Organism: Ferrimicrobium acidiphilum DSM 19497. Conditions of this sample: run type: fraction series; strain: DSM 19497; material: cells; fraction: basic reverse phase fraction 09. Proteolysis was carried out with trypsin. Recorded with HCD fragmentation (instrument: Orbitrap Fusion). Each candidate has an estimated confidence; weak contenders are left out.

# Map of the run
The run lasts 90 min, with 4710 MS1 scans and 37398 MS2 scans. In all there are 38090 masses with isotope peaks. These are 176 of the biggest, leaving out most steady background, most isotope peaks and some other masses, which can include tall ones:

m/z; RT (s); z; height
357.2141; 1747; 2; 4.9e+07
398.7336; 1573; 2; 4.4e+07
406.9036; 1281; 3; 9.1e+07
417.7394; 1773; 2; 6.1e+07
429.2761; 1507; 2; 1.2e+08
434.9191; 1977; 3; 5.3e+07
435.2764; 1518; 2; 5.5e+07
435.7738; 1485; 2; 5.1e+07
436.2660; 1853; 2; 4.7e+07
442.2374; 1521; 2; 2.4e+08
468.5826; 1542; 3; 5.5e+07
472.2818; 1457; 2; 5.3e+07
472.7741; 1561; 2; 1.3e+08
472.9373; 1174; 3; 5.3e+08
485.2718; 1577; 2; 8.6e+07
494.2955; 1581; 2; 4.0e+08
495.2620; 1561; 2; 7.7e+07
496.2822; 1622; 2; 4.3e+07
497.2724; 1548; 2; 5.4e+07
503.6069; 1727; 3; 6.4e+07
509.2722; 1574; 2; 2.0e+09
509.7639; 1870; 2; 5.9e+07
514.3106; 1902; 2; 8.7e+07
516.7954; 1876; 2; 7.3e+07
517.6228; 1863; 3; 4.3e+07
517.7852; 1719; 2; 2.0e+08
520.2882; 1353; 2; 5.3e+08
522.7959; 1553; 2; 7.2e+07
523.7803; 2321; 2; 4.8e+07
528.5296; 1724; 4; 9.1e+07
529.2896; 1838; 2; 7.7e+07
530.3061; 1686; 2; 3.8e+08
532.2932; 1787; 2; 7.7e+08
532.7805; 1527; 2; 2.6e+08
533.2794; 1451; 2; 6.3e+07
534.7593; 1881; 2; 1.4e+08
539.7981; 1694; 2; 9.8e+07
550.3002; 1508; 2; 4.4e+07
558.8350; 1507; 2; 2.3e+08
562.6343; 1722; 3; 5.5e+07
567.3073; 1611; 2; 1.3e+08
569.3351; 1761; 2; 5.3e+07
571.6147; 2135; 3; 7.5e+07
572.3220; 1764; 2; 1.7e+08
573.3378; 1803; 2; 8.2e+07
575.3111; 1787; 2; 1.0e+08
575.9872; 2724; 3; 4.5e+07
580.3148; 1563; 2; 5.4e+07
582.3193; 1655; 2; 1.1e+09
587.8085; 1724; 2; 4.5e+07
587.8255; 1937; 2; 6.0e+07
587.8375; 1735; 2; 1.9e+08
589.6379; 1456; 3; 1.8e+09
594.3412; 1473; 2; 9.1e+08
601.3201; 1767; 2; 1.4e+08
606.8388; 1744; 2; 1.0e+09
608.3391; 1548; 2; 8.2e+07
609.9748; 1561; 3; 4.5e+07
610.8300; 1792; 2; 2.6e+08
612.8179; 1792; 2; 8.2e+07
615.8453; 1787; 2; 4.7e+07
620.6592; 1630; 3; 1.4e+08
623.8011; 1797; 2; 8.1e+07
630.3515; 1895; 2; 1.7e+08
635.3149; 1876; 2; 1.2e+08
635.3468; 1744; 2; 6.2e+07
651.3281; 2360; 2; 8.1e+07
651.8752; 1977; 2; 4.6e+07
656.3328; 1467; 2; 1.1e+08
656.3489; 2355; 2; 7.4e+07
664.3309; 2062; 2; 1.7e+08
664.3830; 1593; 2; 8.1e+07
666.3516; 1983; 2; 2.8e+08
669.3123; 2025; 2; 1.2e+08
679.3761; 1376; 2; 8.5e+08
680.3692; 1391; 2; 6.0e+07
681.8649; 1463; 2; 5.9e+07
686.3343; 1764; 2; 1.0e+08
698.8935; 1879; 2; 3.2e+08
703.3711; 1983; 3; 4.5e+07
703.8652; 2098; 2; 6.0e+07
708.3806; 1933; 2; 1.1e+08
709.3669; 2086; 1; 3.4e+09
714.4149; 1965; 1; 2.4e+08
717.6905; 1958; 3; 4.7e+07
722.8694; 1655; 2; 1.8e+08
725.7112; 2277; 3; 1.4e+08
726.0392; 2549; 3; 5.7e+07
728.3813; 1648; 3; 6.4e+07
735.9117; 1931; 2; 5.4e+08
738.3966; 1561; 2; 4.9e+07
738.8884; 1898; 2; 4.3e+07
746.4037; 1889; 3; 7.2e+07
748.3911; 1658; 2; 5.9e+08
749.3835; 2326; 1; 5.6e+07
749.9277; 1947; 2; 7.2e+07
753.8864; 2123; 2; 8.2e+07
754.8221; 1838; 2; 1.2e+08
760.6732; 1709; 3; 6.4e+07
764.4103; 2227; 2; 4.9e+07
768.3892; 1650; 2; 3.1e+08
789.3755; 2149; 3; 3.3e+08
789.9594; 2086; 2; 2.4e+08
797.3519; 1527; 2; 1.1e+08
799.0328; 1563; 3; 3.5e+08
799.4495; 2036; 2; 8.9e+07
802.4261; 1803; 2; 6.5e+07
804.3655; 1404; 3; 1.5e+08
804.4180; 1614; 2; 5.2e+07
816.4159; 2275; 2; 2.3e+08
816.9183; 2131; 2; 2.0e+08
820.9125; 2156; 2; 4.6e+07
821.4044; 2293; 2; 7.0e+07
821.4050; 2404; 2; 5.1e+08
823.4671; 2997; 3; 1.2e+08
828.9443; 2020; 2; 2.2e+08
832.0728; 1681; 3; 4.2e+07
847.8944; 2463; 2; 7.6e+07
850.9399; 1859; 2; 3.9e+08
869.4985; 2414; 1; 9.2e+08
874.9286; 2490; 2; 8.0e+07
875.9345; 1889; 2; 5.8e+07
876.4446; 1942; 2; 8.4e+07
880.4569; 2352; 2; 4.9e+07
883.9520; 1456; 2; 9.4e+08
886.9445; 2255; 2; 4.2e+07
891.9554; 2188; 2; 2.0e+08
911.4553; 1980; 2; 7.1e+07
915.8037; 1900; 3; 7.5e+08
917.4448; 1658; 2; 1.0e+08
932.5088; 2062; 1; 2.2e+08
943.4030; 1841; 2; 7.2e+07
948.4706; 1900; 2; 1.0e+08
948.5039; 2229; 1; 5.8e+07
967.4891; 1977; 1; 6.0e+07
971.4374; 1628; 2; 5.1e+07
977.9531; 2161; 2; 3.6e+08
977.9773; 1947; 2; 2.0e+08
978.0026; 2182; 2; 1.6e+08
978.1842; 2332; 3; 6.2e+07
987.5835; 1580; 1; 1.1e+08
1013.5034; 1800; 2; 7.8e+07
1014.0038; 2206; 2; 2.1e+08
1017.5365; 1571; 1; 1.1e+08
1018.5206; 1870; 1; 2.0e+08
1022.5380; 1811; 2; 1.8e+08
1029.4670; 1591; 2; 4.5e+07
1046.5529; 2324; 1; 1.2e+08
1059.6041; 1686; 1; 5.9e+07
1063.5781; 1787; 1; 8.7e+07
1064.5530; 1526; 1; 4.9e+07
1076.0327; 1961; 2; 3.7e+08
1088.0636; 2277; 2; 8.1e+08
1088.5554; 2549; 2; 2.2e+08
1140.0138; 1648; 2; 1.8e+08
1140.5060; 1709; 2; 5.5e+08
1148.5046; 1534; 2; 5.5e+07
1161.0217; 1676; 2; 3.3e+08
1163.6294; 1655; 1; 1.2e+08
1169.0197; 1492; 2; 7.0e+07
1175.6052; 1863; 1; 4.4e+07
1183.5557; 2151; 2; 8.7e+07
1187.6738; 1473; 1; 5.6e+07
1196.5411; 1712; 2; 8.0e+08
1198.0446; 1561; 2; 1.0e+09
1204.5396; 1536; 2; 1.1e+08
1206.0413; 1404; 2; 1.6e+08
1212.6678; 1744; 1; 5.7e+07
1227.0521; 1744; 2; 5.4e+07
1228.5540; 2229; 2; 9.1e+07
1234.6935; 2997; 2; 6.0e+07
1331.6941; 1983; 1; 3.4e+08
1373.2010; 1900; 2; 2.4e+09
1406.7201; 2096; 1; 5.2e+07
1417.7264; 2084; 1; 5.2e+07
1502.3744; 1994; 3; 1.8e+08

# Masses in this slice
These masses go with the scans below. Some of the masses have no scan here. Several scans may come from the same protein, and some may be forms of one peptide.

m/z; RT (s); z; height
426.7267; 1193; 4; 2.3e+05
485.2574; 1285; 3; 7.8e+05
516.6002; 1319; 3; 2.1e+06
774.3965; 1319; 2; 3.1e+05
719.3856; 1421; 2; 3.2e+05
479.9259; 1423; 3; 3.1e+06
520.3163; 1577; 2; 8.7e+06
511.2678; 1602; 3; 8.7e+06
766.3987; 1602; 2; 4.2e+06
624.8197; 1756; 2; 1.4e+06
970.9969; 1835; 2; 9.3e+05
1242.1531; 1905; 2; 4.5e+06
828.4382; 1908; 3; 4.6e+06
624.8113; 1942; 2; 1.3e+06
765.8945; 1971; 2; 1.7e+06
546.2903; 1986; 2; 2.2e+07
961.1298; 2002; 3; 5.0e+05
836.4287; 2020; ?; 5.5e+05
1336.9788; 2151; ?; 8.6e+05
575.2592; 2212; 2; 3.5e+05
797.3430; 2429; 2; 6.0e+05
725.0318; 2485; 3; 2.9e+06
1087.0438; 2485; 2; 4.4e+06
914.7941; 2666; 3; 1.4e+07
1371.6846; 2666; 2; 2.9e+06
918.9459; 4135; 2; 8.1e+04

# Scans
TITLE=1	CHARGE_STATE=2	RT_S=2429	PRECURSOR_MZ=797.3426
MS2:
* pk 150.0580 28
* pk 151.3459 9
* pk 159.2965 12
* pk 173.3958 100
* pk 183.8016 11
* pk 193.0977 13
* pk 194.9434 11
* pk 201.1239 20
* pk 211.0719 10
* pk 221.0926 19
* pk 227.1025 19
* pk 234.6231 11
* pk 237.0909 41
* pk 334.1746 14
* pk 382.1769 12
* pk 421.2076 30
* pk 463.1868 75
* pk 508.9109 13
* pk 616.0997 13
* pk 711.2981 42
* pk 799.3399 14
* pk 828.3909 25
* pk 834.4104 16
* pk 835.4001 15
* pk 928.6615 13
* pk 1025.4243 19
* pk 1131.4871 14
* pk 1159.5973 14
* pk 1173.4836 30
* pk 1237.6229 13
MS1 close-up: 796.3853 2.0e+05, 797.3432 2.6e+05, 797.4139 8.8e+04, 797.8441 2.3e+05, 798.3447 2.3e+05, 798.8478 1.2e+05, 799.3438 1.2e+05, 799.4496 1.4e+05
Marked peaks: [(150.06, "y1"), (193.10, "a2"), (201.12, "int(IS)"), (221.09, "b2"), (227.10, "int(PE)"), (237.09, "y2"), (334.17, "b3"), (421.21, "b4"), (463.19, "y4"), (711.30, "int(PYFSTD)"), (828.39, "b7"), (1131.49, "b10"), (1173.48, "y10")]
Peptide matches:
1. GYISPYFSTDPESM | high, 99%

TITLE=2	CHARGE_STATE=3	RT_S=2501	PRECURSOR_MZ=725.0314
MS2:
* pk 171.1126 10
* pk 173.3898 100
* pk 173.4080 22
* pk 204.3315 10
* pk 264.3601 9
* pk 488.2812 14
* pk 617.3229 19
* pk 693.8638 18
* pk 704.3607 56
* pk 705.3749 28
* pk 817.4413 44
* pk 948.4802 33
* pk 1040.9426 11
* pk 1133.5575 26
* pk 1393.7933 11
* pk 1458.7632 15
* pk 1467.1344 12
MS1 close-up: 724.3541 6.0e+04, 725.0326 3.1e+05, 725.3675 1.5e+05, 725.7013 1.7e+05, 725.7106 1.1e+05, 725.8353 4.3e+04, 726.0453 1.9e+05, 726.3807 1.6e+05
Marked peaks: [(171.11, "b2"), (488.28, "y4"), (617.32, "y5"), (704.36, "y6"), (817.44, "y7"), (948.48, "y8"), (1133.56, "y10")]
Peptide matches:
1. VASISAADPEVGQMISEAIER | fairly high, 90%

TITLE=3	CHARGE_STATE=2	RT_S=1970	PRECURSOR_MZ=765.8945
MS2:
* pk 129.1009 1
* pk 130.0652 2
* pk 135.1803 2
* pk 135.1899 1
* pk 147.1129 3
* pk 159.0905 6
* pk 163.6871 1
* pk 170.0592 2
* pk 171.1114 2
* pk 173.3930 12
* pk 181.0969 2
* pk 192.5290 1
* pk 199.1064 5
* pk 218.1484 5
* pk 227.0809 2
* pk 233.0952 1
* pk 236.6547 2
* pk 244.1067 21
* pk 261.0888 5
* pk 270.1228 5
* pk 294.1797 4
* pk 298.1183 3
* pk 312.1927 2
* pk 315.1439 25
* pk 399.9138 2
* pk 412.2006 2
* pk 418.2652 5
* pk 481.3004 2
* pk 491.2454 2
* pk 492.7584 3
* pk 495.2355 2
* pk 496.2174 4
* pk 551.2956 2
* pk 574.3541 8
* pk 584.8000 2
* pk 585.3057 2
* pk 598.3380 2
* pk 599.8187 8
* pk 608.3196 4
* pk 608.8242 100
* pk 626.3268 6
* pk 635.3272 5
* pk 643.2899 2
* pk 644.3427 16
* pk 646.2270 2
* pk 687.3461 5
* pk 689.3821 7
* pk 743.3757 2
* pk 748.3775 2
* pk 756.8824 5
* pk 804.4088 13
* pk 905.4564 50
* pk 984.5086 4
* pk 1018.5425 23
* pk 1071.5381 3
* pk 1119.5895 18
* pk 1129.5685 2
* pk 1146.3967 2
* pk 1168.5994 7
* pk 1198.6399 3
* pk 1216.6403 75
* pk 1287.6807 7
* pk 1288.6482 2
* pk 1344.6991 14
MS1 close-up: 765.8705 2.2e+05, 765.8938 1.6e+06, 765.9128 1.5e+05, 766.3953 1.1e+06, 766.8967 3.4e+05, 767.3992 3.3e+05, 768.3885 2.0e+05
Marked peaks: [(129.10, "y1-H2O"), (147.11, "y1"), (159.09, "imm(W)"), (171.11, "int(PT-CO)"), (181.10, "int(PT-H2O)"), (199.11, "int(PT)"), (218.15, "y2"), (244.11, "b2"), (294.18, "int(PTI-H2O)"), (312.19, "int(PTI)"), (315.14, "b3"), (412.20, "b4"), (418.27, "y4"), (495.24, "b5-H2O"), (551.30, "y11-H2O++"), (574.35, "y6"), (598.34, "a6"), (599.82, "y12-H2O++"), (608.32, "b6-H2O"), (608.82, "y12++"), (626.33, "b6"), (643.29, "int(PTITN[Deamidated]D)"), (644.34, "y13++"), (689.38, "y7"), (756.88, "parent-H2O++"), (804.41, "y8"), (905.46, "y9"), (1018.54, "y10"), (1119.59, "y11"), (1198.64, "y12-H2O"), (1216.64, "y12"), (1287.68, "y13"), (1344.70, "y14")]
Peptide matches:
1. WGAPTITN[Deamidated]DGVSIAK | high, 99%

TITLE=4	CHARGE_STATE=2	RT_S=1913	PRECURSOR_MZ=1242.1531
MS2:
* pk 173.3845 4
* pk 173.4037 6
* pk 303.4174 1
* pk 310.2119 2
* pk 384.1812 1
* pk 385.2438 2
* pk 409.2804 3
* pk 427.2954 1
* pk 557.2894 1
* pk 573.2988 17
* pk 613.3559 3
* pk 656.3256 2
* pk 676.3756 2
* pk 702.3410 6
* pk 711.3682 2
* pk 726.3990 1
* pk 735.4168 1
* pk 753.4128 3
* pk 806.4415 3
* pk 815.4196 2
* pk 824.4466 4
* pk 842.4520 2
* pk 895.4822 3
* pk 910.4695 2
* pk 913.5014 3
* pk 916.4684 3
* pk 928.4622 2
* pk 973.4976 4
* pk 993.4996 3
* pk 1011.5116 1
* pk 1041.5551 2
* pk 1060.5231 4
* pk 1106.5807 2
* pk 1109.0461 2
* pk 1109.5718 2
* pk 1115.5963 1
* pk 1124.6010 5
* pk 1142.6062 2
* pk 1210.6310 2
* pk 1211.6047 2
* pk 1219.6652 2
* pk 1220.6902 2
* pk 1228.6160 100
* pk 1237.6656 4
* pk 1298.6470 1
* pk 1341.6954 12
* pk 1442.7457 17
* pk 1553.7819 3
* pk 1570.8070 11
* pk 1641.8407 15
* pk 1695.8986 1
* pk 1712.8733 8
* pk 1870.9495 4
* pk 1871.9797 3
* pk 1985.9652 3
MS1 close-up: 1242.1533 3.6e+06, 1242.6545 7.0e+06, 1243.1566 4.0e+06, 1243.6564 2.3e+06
Marked peaks: [(310.21, "b3-H2O"), (385.24, "int(ITVA)"), (409.28, "b4-H2O"), (427.30, "b4"), (573.30, "y5"), (613.36, "b6"), (702.34, "y6"), (753.41, "b8-H2O"), (815.42, "y7"), (824.45, "b9-H2O"), (842.45, "b9"), (895.48, "b10-H2O"), (913.50, "b10"), (916.47, "y8"), (973.50, "y9"), (993.50, "y20++"), (1041.56, "b11"), (1060.52, "y10"), (1124.60, "b12-H2O"), (1142.61, "b12"), (1211.60, "y12-NH3"), (1228.62, "y12"), (1237.67, "b13-H2O"), (1341.70, "y13"), (1442.75, "y14"), (1553.78, "y15-NH3"), (1570.81, "y15"), (1641.84, "y16"), (1712.87, "y17"), (1870.95, "y19"), (1985.97, "y20")]
Peptide matches:
1. IITVADGTAAQTIPASGTIEPATER | high, 99%

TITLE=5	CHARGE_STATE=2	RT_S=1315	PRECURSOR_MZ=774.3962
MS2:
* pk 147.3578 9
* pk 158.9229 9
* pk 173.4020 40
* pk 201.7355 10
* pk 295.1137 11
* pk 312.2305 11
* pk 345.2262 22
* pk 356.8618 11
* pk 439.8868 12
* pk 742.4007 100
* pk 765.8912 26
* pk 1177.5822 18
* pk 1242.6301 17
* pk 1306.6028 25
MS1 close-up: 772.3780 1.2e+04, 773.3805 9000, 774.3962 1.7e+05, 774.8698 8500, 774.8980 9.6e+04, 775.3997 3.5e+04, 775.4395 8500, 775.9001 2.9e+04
Marked peaks: [(345.23, "y3"), (742.40, "parent-CH4SO++"), (765.89, "parent-NH3++"), (1177.58, "y11"), (1306.60, "y12")]
Peptide matches:
1. KLESGM[Oxidation]NQLADAVR | low, 60%

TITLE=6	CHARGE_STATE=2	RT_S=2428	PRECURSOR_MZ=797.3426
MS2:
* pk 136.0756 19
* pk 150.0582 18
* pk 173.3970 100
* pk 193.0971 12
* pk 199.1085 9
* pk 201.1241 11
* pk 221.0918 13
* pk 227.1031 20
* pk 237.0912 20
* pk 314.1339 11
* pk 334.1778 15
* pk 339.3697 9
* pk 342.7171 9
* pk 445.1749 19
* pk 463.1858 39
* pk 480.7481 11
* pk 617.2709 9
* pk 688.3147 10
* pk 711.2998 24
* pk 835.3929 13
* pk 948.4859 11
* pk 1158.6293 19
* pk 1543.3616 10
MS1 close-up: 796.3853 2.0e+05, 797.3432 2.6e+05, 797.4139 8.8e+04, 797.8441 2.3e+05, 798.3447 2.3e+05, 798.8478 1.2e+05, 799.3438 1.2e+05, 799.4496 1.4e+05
Same precursor as scan 1 and at about the same time. Recurring here: that scan's b2, b3, y1, y2 and y4.
Marked peaks: [(136.08, "imm(Y)"), (150.06, "y1"), (193.10, "a2"), (221.09, "b2"), (237.09, "y2"), (314.13, "int(TDP)"), (334.18, "b3"), (445.17, "y4-H2O"), (463.19, "y4"), (711.30, "int(PYFSTD)")]
Peptide matches:
1. GYISPYFSTDPESM | fairly high, 90%

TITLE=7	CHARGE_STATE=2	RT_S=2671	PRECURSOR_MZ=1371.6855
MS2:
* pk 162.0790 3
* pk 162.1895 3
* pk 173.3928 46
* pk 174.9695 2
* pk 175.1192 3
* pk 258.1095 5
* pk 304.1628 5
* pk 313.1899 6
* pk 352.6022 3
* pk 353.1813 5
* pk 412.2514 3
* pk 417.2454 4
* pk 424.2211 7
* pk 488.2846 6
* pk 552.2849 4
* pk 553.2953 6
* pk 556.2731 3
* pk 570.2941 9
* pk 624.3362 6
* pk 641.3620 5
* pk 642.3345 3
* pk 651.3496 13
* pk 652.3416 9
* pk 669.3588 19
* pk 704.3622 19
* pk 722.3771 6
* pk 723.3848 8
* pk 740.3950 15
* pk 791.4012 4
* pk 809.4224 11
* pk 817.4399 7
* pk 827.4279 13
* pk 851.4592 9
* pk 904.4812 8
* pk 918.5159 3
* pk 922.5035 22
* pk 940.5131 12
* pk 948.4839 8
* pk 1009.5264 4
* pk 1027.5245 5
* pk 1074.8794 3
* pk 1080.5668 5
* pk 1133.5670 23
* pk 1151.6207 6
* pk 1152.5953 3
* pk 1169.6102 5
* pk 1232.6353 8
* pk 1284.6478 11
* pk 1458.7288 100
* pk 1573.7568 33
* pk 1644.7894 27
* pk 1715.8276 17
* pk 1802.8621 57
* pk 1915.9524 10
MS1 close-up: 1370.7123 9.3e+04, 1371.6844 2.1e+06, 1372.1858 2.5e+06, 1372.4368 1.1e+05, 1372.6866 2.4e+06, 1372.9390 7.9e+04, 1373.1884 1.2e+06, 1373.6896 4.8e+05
Compared with scan 2, the neutral mass is about 569.28 Da heavier. The peaks in common include scan 2's y4, y6, y7, y8 and y10. Moved by the same mass: that scan's b2 to 740.40 (b7 here).
Marked peaks: [(175.12, "y1"), (258.11, "b2"), (304.16, "y2"), (313.19, "int(QIA)"), (353.18, "b3-H2O"), (417.25, "y3"), (424.22, "b4-H2O"), (488.28, "y4"), (552.28, "b5-H2O"), (570.29, "b5"), (641.36, "a6"), (651.35, "b6-H2O"), (669.36, "b6"), (704.36, "y6"), (740.40, "b7"), (809.42, "b8-H2O"), (817.44, "y7"), (827.43, "b8"), (922.50, "b9-H2O"), (940.51, "b9"), (948.48, "y8"), (1009.53, "b10-H2O"), (1080.57, "b11-H2O"), (1133.57, "y10"), (1152.60, "b12-NH3"), (1169.61, "b12"), (1232.64, "y11"), (1284.65, "b13"), (1458.73, "y13"), (1573.76, "y14"), (1644.79, "y15"), (1715.83, "y16"), (1802.86, "y17"), (1915.95, "y18")]
Peptide matches:
1. EQIAQVASISAADPEVGQMISEAIER | high, 99%

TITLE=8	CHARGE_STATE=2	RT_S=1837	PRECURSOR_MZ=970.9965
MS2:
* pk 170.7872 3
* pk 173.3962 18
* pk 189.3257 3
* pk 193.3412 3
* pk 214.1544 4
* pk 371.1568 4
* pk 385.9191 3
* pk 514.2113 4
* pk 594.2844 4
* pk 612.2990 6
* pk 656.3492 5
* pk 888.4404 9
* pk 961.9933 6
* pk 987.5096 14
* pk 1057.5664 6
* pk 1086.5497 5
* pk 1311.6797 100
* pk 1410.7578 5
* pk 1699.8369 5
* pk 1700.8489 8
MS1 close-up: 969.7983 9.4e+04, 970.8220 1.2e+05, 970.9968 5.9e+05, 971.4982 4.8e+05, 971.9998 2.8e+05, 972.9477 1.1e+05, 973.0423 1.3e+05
Marked peaks: [(214.15, "a2"), (514.21, "b5-NH3"), (612.30, "b6-H2O"), (656.35, "y13++"), (888.44, "y8"), (961.99, "parent-H2O++"), (987.51, "y9"), (1311.68, "y13"), (1410.76, "y14"), (1699.84, "y17"), (1700.85, "y17 13C")]
Peptide matches:
1. QISDSVPGAVVGTC[Carbamidomethyl]PANLR | fairly high, 90%

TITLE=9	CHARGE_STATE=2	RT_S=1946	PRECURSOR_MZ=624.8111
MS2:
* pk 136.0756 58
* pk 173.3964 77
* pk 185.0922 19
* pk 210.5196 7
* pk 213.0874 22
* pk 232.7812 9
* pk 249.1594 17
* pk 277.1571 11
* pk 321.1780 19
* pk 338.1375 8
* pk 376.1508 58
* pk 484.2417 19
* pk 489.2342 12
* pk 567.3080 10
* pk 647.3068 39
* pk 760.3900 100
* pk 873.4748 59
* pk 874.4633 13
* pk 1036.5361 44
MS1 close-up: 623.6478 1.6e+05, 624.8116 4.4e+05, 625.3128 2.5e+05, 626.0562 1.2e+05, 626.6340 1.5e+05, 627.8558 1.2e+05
Marked peaks: [(136.08, "imm(Y)"), (185.09, "a2"), (213.09, "b2"), (249.16, "int(YI-CO)"), (277.16, "int(YI)"), (321.18, "y3"), (338.14, "int(YSS)"), (376.15, "b3"), (484.24, "y4"), (489.23, "b4"), (647.31, "y5"), (760.39, "y6"), (873.47, "y7"), (1036.54, "y8")]
Peptide matches:
1. DPYILYYSSK | high, 99%

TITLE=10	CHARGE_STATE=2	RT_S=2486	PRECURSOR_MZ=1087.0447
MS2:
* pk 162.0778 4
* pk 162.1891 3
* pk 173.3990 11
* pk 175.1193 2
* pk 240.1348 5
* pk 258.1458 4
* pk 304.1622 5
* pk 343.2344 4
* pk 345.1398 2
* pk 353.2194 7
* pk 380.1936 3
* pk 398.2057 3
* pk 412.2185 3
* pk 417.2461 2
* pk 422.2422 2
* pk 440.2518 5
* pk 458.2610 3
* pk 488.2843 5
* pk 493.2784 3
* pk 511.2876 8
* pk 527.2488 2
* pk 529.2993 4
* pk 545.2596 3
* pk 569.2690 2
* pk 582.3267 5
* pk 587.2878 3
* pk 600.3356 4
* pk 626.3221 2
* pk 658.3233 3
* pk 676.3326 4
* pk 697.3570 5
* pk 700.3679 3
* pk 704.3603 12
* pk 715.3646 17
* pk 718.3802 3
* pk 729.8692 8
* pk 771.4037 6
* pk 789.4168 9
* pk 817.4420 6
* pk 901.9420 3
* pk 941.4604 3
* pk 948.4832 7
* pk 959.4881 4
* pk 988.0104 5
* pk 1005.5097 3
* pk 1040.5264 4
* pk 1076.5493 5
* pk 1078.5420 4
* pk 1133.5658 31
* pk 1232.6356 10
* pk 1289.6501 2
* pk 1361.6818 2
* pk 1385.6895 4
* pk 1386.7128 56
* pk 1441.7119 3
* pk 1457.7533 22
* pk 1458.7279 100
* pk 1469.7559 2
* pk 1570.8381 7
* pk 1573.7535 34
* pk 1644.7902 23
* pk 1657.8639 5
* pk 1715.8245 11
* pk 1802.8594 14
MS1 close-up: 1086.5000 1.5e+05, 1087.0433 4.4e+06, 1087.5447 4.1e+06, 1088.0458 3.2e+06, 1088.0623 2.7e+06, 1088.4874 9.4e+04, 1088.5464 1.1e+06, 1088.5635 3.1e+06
Same neutral mass as scan 2, in a different charge state and at about the same time. The peaks in common include scan 2's y4, y6, y7, y8 and y10.
Marked peaks: [(175.12, "y1"), (240.13, "b3-H2O"), (258.15, "b3"), (304.16, "y2"), (345.14, "int(SAAD)"), (353.22, "b4-H2O"), (417.25, "y3"), (440.25, "b5-H2O"), (458.26, "b5"), (488.28, "y4"), (511.29, "b6-H2O"), (529.30, "b6"), (582.33, "b7-H2O"), (600.34, "b7"), (697.36, "b8-H2O"), (704.36, "y6"), (715.36, "b8"), (729.87, "y13++"), (817.44, "y7"), (901.94, "y17++"), (941.46, "b10"), (948.48, "y8"), (1040.53, "b11"), (1076.55, "y9"), (1078.54, "parent-NH3++"), (1133.57, "y10"), (1232.64, "y11"), (1361.68, "y12"), (1441.71, "y13-NH3"), (1458.73, "y13"), (1573.75, "y14"), (1644.79, "y15"), (1715.82, "y16"), (1802.86, "y17")]
Peptide matches:
1. VASISAADPEVGQMISEAIER | high, 99%

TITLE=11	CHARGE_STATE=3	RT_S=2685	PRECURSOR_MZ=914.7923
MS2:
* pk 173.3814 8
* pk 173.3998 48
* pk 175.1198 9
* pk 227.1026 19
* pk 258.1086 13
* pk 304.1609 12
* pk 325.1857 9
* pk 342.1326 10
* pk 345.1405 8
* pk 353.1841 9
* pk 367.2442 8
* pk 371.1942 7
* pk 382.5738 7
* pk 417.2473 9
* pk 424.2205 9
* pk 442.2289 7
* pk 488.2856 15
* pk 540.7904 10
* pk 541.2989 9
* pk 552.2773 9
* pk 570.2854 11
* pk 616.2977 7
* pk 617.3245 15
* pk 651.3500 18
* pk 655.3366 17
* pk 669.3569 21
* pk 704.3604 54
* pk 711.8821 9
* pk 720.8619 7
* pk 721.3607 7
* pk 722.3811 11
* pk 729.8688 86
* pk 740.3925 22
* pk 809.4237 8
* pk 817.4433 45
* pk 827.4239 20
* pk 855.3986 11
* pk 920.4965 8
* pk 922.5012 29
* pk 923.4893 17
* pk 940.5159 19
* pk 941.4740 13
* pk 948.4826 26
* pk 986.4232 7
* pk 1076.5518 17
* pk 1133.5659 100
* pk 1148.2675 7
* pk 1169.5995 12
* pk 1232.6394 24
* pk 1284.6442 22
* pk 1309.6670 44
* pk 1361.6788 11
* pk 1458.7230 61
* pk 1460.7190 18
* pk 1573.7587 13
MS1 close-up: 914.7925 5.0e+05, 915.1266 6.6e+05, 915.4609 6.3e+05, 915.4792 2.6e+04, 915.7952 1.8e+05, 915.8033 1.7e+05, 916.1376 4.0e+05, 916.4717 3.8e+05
The same neutral mass as scan 7, in a different charge state and at about the same time. Shared peaks include scan 7's y4, y6, y7, y8, y10, y11, y13 and y14.
Marked peaks: [(175.12, "y1"), (227.10, "int(PE)"), (258.11, "b2"), (304.16, "y2"), (342.13, "int(DPE)"), (345.14, "int(SAAD)"), (353.18, "b3-H2O"), (371.19, "b3"), (417.25, "y3"), (424.22, "b4-H2O"), (442.23, "b4"), (488.29, "y4"), (552.28, "b5-H2O"), (570.29, "b5"), (617.32, "y5"), (651.35, "b6-H2O"), (669.36, "b6"), (704.36, "y6"), (720.86, "y13-H2O++"), (721.36, "y13-NH3++"), (722.38, "b7-H2O"), (729.87, "y13++"), (740.39, "b7"), (809.42, "b8-H2O"), (817.44, "y7"), (827.42, "b8"), (922.50, "b9-H2O"), (923.49, "b9-NH3"), (940.52, "b9"), (948.48, "y8"), (1076.55, "y9"), (1133.57, "y10"), (1169.60, "b12"), (1232.64, "y11"), (1284.64, "b13"), (1361.68, "y12"), (1458.72, "y13"), (1573.76, "y14")]
Peptide matches:
1. EQIAQVASISAADPEVGQMISEAIER | high, 99%

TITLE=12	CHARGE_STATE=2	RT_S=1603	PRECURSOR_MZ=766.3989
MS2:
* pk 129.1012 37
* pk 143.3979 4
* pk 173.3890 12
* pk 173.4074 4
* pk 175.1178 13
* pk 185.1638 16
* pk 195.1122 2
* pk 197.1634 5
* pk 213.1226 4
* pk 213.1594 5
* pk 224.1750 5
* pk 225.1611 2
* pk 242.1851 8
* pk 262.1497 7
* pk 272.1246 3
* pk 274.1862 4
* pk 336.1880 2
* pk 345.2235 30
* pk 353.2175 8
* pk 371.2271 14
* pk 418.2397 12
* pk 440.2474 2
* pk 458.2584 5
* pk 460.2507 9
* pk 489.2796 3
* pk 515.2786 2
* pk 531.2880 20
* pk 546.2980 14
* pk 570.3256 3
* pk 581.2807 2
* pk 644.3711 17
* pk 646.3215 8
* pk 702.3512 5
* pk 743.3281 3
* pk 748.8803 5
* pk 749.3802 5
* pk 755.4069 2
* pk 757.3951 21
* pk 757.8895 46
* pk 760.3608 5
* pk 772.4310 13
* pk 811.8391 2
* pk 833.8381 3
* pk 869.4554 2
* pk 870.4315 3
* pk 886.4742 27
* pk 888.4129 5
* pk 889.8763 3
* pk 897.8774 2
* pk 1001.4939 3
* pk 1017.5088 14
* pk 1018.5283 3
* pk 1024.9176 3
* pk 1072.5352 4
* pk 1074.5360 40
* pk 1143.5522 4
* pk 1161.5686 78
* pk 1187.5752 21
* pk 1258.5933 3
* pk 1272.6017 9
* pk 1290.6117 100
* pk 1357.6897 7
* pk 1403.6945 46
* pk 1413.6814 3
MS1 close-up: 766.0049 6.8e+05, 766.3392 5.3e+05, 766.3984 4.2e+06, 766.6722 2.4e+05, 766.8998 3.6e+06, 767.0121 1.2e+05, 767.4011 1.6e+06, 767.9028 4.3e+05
Marked peaks: [(175.12, "y1"), (224.18, "b2-H2O"), (225.16, "b2-NH3"), (242.19, "b2"), (274.19, "y2"), (345.22, "y3"), (353.22, "b3-H2O"), (371.23, "b3"), (440.25, "b4-H2O"), (458.26, "b4"), (460.25, "y4"), (515.28, "b5"), (531.29, "y5"), (581.28, "y11++"), (644.37, "y6"), (646.32, "b6"), (702.35, "y13++"), (743.33, "b7-NH3"), (755.41, "y7-NH3"), (757.40, "parent-H2O++"), (757.89, "parent-NH3++"), (760.36, "b7"), (772.43, "y7"), (869.46, "y8-NH3"), (886.47, "y8"), (888.41, "b8"), (1001.49, "b9"), (1017.51, "y9"), (1072.54, "b10"), (1074.54, "y10"), (1143.55, "y11-H2O"), (1161.57, "y11"), (1187.58, "b11"), (1258.59, "b12"), (1272.60, "y12-H2O"), (1290.61, "y12"), (1357.69, "b13"), (1403.69, "y13")]
Peptide matches:
1. KLESGMNQLADAVR | high, 99%

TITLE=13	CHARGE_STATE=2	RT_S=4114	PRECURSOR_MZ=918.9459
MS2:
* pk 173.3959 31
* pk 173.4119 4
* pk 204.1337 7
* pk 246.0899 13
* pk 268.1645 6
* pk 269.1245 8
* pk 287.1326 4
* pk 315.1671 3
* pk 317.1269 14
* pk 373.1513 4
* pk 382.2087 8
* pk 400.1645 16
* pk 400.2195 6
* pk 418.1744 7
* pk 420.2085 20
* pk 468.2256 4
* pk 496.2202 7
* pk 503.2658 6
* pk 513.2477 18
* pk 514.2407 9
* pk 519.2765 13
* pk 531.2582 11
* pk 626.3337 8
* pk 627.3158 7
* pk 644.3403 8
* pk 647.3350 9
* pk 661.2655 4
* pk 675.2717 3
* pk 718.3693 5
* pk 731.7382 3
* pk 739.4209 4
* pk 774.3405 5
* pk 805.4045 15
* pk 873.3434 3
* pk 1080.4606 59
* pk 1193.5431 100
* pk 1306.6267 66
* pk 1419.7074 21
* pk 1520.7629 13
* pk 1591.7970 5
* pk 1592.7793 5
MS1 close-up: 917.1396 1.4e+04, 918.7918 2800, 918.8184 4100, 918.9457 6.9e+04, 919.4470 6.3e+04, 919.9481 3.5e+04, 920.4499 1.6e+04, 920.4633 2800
Marked peaks: no ion series assigned
Peptide matches: unassigned

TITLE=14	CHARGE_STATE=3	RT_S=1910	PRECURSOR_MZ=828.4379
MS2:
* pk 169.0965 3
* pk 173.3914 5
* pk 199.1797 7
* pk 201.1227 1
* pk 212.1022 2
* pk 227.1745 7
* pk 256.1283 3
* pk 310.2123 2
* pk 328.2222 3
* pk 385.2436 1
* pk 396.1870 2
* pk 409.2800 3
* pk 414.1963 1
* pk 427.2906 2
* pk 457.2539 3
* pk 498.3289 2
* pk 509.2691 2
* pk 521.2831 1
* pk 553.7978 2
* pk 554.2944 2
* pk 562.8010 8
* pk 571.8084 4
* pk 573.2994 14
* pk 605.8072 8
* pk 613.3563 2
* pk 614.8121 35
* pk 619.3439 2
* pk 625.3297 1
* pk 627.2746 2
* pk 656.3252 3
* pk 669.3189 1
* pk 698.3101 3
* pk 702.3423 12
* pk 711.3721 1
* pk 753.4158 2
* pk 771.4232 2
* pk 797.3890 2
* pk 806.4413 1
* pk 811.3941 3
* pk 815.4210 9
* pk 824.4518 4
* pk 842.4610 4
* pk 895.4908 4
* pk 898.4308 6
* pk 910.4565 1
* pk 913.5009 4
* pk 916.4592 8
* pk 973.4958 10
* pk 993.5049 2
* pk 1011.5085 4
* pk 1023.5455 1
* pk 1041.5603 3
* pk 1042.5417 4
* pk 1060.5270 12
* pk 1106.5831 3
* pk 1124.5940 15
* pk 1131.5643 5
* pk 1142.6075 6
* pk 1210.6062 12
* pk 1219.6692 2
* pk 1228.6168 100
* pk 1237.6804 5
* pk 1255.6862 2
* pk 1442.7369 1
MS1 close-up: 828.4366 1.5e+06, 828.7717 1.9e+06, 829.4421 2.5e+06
The same neutral mass as scan 4, at another charge and at about the same time. Recurring here: scan 4's y5, y6, y7, y9, y10, y12, y14 and y20++.
Marked peaks: [(169.10, "int(PA)"), (199.18, "a2"), (201.12, "int(TV)"), (227.17, "b2"), (256.13, "int(PAS)"), (310.21, "b3-H2O"), (328.22, "b3"), (385.24, "int(ITVA)"), (409.28, "b4-H2O"), (414.20, "int(PASGT)"), (427.29, "b4"), (498.33, "b5"), (573.30, "y5"), (605.81, "y12-H2O++"), (613.36, "b6"), (614.81, "y12++"), (702.34, "y6"), (753.42, "b8-H2O"), (771.42, "b8"), (815.42, "y7"), (824.45, "b9-H2O"), (842.46, "b9"), (895.49, "b10-H2O"), (913.50, "b10"), (973.50, "y9"), (993.50, "y20++"), (1023.55, "b11-H2O"), (1041.56, "b11"), (1060.53, "y10"), (1124.59, "b12-H2O"), (1131.56, "y11"), (1142.61, "b12"), (1210.61, "y12-H2O"), (1228.62, "y12"), (1237.68, "b13-H2O"), (1255.69, "b13"), (1442.74, "y14")]
Peptide matches:
1. IITVADGTAAQTIPASGTIEPATER | high, 99%

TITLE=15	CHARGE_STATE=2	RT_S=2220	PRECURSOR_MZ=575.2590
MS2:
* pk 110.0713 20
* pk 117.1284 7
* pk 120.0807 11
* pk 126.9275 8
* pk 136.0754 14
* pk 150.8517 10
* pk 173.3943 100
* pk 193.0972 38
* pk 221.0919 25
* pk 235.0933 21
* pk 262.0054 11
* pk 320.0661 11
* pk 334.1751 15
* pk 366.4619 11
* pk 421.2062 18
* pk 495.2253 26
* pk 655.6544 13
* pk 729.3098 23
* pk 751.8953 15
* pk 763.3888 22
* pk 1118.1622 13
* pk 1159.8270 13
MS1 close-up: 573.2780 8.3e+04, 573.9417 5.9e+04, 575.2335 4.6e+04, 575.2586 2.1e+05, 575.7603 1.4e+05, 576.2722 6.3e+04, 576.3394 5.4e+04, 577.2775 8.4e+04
Compared with scan 1, this peptide measures about 444.17 Da lighter. Recurring here: scan 1's b2, b3 and b4. Shifted by that mass: scan 1's y10 to 729.31 (y6 here).
Marked peaks: [(120.08, "imm(F)"), (136.08, "imm(Y)"), (193.10, "a2"), (221.09, "b2"), (235.09, "y2"), (334.18, "b3"), (421.21, "b4"), (495.23, "int(SPYF)"), (729.31, "y6")]
Peptide matches:
1. GYISPYFSTD | medium, 80%

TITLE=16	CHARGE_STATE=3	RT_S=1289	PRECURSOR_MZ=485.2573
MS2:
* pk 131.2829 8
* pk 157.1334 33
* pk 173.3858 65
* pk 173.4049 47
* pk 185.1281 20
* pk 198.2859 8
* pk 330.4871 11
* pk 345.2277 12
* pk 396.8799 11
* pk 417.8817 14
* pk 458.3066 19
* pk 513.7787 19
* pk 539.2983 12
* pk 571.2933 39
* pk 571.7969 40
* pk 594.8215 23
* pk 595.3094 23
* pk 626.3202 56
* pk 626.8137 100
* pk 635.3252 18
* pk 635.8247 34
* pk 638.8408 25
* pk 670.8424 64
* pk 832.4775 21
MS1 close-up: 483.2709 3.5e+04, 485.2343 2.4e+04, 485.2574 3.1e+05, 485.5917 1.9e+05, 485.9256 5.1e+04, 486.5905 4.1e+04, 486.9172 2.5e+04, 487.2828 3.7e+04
Marked peaks: [(157.13, "a2"), (185.13, "b2"), (345.23, "y3"), (458.31, "y4"), (513.78, "y9++"), (539.30, "y10-CH4SO++"), (571.29, "y10++"), (571.80, "y10++ 13C"), (626.32, "y11-H2O++"), (626.81, "y11-NH3++"), (635.33, "y11++"), (638.84, "y12-CH4SO++"), (670.84, "y12++"), (832.48, "y7")]
Peptide matches:
1. LAQDGHQVM[Oxidation]LVAR | high, 99%

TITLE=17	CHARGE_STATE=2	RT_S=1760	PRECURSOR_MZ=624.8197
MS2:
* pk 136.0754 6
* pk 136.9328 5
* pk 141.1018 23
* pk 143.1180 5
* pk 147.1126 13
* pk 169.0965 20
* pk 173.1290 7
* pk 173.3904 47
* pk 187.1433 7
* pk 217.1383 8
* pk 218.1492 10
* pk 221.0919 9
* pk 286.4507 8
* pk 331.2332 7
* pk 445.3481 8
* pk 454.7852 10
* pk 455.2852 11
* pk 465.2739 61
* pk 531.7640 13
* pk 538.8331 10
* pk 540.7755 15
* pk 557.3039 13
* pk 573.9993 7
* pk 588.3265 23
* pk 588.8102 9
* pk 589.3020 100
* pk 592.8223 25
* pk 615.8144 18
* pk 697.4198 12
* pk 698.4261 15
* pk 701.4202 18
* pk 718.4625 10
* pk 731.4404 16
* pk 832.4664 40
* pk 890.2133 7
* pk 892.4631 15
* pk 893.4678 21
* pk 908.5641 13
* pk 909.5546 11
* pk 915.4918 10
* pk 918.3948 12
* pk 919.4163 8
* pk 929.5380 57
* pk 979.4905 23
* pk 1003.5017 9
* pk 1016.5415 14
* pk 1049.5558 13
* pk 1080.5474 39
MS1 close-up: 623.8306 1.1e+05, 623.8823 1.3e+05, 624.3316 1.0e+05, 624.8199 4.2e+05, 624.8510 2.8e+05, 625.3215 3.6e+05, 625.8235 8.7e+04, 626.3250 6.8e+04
Marked peaks: [(141.10, "a2"), (147.11, "y1"), (169.10, "b2"), (218.15, "y2"), (331.23, "y3"), (531.76, "y9-H2O++"), (540.78, "y9++"), (557.30, "y10-CH4SO++"), (588.33, "y5"), (589.30, "y10++"), (592.82, "parent-CH4SO++"), (615.81, "parent-H2O++"), (701.42, "y6"), (832.47, "y7"), (915.49, "y8-CH4SO"), (918.39, "b8"), (979.49, "y8"), (1016.54, "y9-CH4SO"), (1080.55, "y9")]
Peptide matches:
1. APTM[Oxidation]MIQELAK | high, 98%

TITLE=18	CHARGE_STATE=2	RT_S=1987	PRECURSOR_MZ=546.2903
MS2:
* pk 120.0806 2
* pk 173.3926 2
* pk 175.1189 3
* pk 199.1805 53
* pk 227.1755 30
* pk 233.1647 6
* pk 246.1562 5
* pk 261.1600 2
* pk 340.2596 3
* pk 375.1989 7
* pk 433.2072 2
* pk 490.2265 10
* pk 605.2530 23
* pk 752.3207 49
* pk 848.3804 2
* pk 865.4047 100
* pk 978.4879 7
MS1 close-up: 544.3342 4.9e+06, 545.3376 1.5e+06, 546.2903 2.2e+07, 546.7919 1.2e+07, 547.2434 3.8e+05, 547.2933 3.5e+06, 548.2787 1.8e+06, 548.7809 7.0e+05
Marked peaks: [(120.08, "imm(F)"), (175.12, "y1"), (199.18, "a2"), (227.18, "b2"), (233.16, "int(LF-CO)"), (246.16, "y2"), (261.16, "int(LF)"), (340.26, "b3"), (375.20, "y3"), (433.21, "y7++"), (490.23, "y4"), (605.25, "y5"), (752.32, "y6"), (848.38, "y7-NH3"), (865.40, "y7"), (978.49, "y8")]
Peptide matches:
1. LILFDDEAR | high, 99%

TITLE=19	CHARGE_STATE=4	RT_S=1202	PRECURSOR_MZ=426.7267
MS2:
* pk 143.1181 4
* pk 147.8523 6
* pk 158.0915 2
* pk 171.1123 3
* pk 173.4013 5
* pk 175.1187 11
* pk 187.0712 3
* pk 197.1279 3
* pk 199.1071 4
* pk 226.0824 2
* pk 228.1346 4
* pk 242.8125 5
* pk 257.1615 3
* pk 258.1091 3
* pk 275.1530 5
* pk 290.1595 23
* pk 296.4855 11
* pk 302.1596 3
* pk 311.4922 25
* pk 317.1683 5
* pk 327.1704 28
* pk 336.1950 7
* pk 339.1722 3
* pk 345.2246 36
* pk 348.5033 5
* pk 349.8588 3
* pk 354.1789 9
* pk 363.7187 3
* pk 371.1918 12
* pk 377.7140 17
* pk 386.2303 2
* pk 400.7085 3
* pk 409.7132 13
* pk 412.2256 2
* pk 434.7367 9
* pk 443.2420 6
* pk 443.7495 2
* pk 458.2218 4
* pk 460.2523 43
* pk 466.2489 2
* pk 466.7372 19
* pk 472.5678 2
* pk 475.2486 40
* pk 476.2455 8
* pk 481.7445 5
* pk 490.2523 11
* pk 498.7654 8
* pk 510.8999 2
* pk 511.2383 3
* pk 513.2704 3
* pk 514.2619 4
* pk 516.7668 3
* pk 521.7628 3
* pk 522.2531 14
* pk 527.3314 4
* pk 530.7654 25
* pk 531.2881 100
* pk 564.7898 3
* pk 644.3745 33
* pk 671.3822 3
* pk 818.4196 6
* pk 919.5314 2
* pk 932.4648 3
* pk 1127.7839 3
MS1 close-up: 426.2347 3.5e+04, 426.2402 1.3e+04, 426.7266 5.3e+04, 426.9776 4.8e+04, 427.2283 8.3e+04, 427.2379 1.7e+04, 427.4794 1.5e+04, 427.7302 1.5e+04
Compared with scan 12, the neutral mass is about 172.09 Da heavier. The peaks in common include that scan's y1, y3, y4, y5 and y6. Moved by the same mass: that scan's b6 to 818.42 (b7 here), b7 to 932.46 (b8 here).
Marked peaks: [(143.12, "int(AV-CO)"), (158.09, "y1-NH3"), (171.11, "int(AV)"), (175.12, "y1"), (187.07, "int(AD)"), (257.16, "y2-NH3"), (258.11, "int(ADA)"), (311.49, "b8+++"), (336.20, "b6++"), (345.22, "y3"), (354.18, "b9+++"), (371.19, "int(LADA)"), (377.71, "y7-H2O++"), (400.71, "b7-H2O++"), (409.71, "b7++"), (434.74, "y8-H2O++"), (458.22, "b8-NH3++"), (460.25, "y4"), (466.74, "b8++"), (514.26, "y5-NH3"), (521.76, "b9-H2O++"), (522.25, "b9-NH3++"), (527.33, "b4"), (530.77, "b9++"), (531.29, "y5"), (644.37, "y6"), (671.38, "b6"), (818.42, "b7"), (932.46, "b8")]
Peptide matches:
1. RKLESGM[Oxidation]NQLADAVR | high, 99%

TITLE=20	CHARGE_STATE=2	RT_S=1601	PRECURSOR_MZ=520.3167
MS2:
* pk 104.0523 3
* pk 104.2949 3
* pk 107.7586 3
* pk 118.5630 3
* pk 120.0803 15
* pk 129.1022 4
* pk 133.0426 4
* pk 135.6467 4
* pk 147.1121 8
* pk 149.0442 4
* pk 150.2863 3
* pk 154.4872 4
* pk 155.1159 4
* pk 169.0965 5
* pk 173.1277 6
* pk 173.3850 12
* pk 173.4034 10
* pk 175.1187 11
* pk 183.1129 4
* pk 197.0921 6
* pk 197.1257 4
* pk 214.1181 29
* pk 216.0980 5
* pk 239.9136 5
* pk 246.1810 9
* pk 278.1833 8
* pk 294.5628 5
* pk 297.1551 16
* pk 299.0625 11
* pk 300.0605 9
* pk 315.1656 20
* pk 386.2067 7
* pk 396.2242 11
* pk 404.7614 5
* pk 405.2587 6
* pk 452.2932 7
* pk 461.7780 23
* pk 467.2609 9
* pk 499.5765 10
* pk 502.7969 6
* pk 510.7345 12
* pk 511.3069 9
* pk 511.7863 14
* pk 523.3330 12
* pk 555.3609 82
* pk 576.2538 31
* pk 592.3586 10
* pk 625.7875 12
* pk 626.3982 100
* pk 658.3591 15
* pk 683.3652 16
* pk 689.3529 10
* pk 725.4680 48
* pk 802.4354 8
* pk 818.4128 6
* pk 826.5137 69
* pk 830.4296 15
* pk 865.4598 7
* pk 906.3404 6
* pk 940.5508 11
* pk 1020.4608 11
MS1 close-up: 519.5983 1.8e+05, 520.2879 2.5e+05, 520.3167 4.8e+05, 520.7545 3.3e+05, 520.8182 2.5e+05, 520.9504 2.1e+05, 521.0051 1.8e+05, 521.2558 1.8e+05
Marked peaks: [(169.10, "int(AP)"), (175.12, "y1"), (197.09, "b2-NH3"), (214.12, "b2"), (216.10, "int(NT)"), (278.18, "y5++"), (297.16, "b3-H2O"), (315.17, "b3"), (396.22, "b4-H2O"), (461.78, "y9-H2O++"), (467.26, "b5-H2O"), (511.31, "parent-H2O++"), (555.36, "y5"), (626.40, "y6"), (725.47, "y7"), (826.51, "y8"), (940.55, "y9")]
Peptide matches:
1. VNTVAPGLIR | high, 99%

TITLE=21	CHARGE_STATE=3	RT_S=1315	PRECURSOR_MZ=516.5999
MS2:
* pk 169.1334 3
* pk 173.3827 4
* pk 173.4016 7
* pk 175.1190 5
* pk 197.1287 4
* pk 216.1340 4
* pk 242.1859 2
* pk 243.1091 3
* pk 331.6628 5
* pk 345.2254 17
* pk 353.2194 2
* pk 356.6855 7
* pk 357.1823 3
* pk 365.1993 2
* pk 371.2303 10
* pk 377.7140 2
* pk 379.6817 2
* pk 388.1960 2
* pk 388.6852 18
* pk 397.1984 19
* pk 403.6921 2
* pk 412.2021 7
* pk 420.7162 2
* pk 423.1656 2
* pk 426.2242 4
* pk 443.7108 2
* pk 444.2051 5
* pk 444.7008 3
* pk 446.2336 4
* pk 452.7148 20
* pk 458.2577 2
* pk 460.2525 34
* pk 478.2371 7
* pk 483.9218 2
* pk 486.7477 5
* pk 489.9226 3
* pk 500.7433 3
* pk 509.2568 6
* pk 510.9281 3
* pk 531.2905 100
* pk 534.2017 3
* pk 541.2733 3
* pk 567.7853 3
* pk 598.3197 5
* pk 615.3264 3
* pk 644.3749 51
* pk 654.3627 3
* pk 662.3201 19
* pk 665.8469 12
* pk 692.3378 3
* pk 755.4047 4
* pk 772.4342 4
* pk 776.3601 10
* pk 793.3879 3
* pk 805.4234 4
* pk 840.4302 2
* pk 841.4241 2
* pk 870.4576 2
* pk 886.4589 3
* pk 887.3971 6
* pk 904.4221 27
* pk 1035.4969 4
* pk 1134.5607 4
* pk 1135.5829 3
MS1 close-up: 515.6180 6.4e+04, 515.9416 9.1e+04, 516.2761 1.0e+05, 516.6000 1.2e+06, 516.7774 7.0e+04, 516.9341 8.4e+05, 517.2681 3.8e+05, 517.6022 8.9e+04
Relative to scan 12, this peptide measures about 15.99 Da heavier. Recurring here: scan 12's b3, b4, y1, y3, y4, y5, y6 and y7. Moved by the same mass: scan 12's b6 to 662.32, b7 to 776.36, b8 to 904.42.
Marked peaks: [(175.12, "y1"), (242.19, "b2"), (243.11, "int(NQ)"), (331.66, "b6++"), (345.23, "y3"), (353.22, "b3-H2O"), (371.23, "b3"), (377.71, "y7-H2O++"), (379.68, "b7-H2O++"), (388.69, "b7++"), (443.71, "b8-H2O++"), (444.21, "b8-NH3++"), (452.71, "b8++"), (458.26, "b4"), (460.25, "y4"), (500.74, "b9-NH3++"), (509.26, "b9++"), (510.93, "parent-NH3+++"), (531.29, "y5"), (598.32, "b6-CH4SO"), (644.37, "y6"), (662.32, "b6"), (755.40, "y7-NH3"), (772.43, "y7"), (776.36, "b7"), (887.40, "b8-NH3"), (904.42, "b8")]
Peptide matches:
1. KLESGM[Oxidation]NQLADAVR | high, 99%

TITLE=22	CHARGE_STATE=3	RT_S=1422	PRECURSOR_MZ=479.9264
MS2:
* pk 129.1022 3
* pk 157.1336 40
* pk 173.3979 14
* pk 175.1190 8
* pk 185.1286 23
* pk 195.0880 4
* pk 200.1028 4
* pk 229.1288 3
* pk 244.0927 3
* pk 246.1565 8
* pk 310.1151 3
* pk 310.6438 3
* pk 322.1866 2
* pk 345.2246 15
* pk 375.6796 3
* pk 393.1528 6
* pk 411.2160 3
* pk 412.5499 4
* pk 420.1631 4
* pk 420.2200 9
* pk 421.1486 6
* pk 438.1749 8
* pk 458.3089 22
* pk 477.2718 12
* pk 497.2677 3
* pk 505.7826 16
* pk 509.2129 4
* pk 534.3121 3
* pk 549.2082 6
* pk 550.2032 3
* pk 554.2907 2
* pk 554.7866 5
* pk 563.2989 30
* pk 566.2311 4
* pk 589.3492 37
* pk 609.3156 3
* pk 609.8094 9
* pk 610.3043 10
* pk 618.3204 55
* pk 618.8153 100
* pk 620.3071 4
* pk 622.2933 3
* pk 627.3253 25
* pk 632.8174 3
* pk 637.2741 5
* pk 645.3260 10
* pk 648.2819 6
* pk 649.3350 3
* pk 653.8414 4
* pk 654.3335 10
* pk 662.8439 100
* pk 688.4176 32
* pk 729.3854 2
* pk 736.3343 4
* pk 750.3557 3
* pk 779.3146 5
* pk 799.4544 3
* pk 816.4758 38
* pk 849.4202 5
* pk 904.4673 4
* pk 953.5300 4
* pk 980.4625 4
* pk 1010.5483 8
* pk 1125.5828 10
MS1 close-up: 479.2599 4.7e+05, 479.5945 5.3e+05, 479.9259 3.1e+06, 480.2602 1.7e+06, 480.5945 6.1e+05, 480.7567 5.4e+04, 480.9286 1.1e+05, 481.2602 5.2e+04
Against scan 16, this peptide measures about 15.99 Da lighter. The peaks in common include that scan's b2, y3 and y4. Moved by the same mass, divided by the ion's charge: scan 16's y7 to 816.48, y9++ to 505.78, y10++ to 563.30, y11++ to 627.33, y12++ to 662.84.
Marked peaks: [(157.13, "a2"), (175.12, "y1"), (185.13, "b2"), (195.09, "int(GH)"), (200.10, "int(AQ)"), (229.13, "y2-NH3"), (244.09, "int(QD)"), (246.16, "y2"), (310.12, "int(DGH)"), (345.22, "y3"), (375.68, "b7++"), (438.17, "int(QDGH)"), (458.31, "y4"), (477.27, "y8++"), (497.27, "y9-NH3++"), (505.78, "y9++"), (554.29, "y10-H2O++"), (554.79, "y10-NH3++"), (563.30, "y10++"), (589.35, "y5"), (618.32, "y11-H2O++"), (618.82, "y11-NH3++"), (622.29, "b6"), (627.33, "y11++"), (653.84, "y12-H2O++"), (654.33, "y12-NH3++"), (662.84, "y12++"), (688.42, "y6"), (750.36, "b7"), (799.45, "y7-NH3"), (816.48, "y7"), (849.42, "b8"), (953.53, "y8"), (980.46, "b9"), (1010.55, "y9"), (1125.58, "y10")]
Peptide matches:
1. LAQDGHQVMLVAR | high, 99%

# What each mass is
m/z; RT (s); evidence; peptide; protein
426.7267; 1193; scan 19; RKLESGM[Oxidation]NQLADAVR; groL2
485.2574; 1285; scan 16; LAQDGHQVM[Oxidation]LVAR; budC
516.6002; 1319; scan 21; KLESGM[Oxidation]NQLADAVR; groL2
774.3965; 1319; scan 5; KLESGM[Oxidation]NQLADAVR (uncertain); groL2, if the peptide is right
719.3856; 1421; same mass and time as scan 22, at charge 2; LAQDGHQVMLVAR; budC
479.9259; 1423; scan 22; LAQDGHQVMLVAR; budC
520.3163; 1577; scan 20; VNTVAPGLIR; budC
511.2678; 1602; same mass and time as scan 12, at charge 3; KLESGMNQLADAVR; groL2
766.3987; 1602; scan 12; KLESGMNQLADAVR; groL2
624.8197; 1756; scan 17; APTM[Oxidation]MIQELAK; budC
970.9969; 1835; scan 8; QISDSVPGAVVGTC[Carbamidomethyl]PANLR; budC
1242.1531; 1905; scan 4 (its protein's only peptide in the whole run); IITVADGTAAQTIPASGTIEPATER; macA (rests on one peptide)
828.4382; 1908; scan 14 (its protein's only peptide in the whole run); IITVADGTAAQTIPASGTIEPATER; macA (rests on one peptide)
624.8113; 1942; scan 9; DPYILYYSSK; groL2
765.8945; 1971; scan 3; WGAPTITN[Deamidated]DGVSIAK; groL2
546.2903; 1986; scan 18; LILFDDEAR; groL2
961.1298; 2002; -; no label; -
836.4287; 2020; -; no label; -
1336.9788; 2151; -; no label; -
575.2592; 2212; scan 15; GYISPYFSTD (uncertain); groL2, if the peptide is right
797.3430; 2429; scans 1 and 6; GYISPYFSTDPESM; groL2
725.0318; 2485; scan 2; VASISAADPEVGQMISEAIER; groL2
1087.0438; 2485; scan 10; VASISAADPEVGQMISEAIER; groL2
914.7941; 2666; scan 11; EQIAQVASISAADPEVGQMISEAIER; groL2
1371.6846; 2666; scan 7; EQIAQVASISAADPEVGQMISEAIER; groL2
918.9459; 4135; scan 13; no label; -

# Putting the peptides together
- Scans 1, 2, 3, 6, 7, 9, 10, 11, 12, 18, 19 and 21: 8 peptides of Chaperonin GroEL (groL2, A0A0D8FWT3). These scans cover residues 4-27, 43-57, 141-166, 196-209 and 215-224 of its 541 residues. Scans 5 and 15 may belong here too.
- Scans 8, 16, 17, 20 and 22: 4 peptides of Diacetyl reductase [(S)-acetoin forming] (budC, A0A0D8FRR9). These scans cover residues 21-33, 44-62, 115-125 and 178-187 of its 249 residues.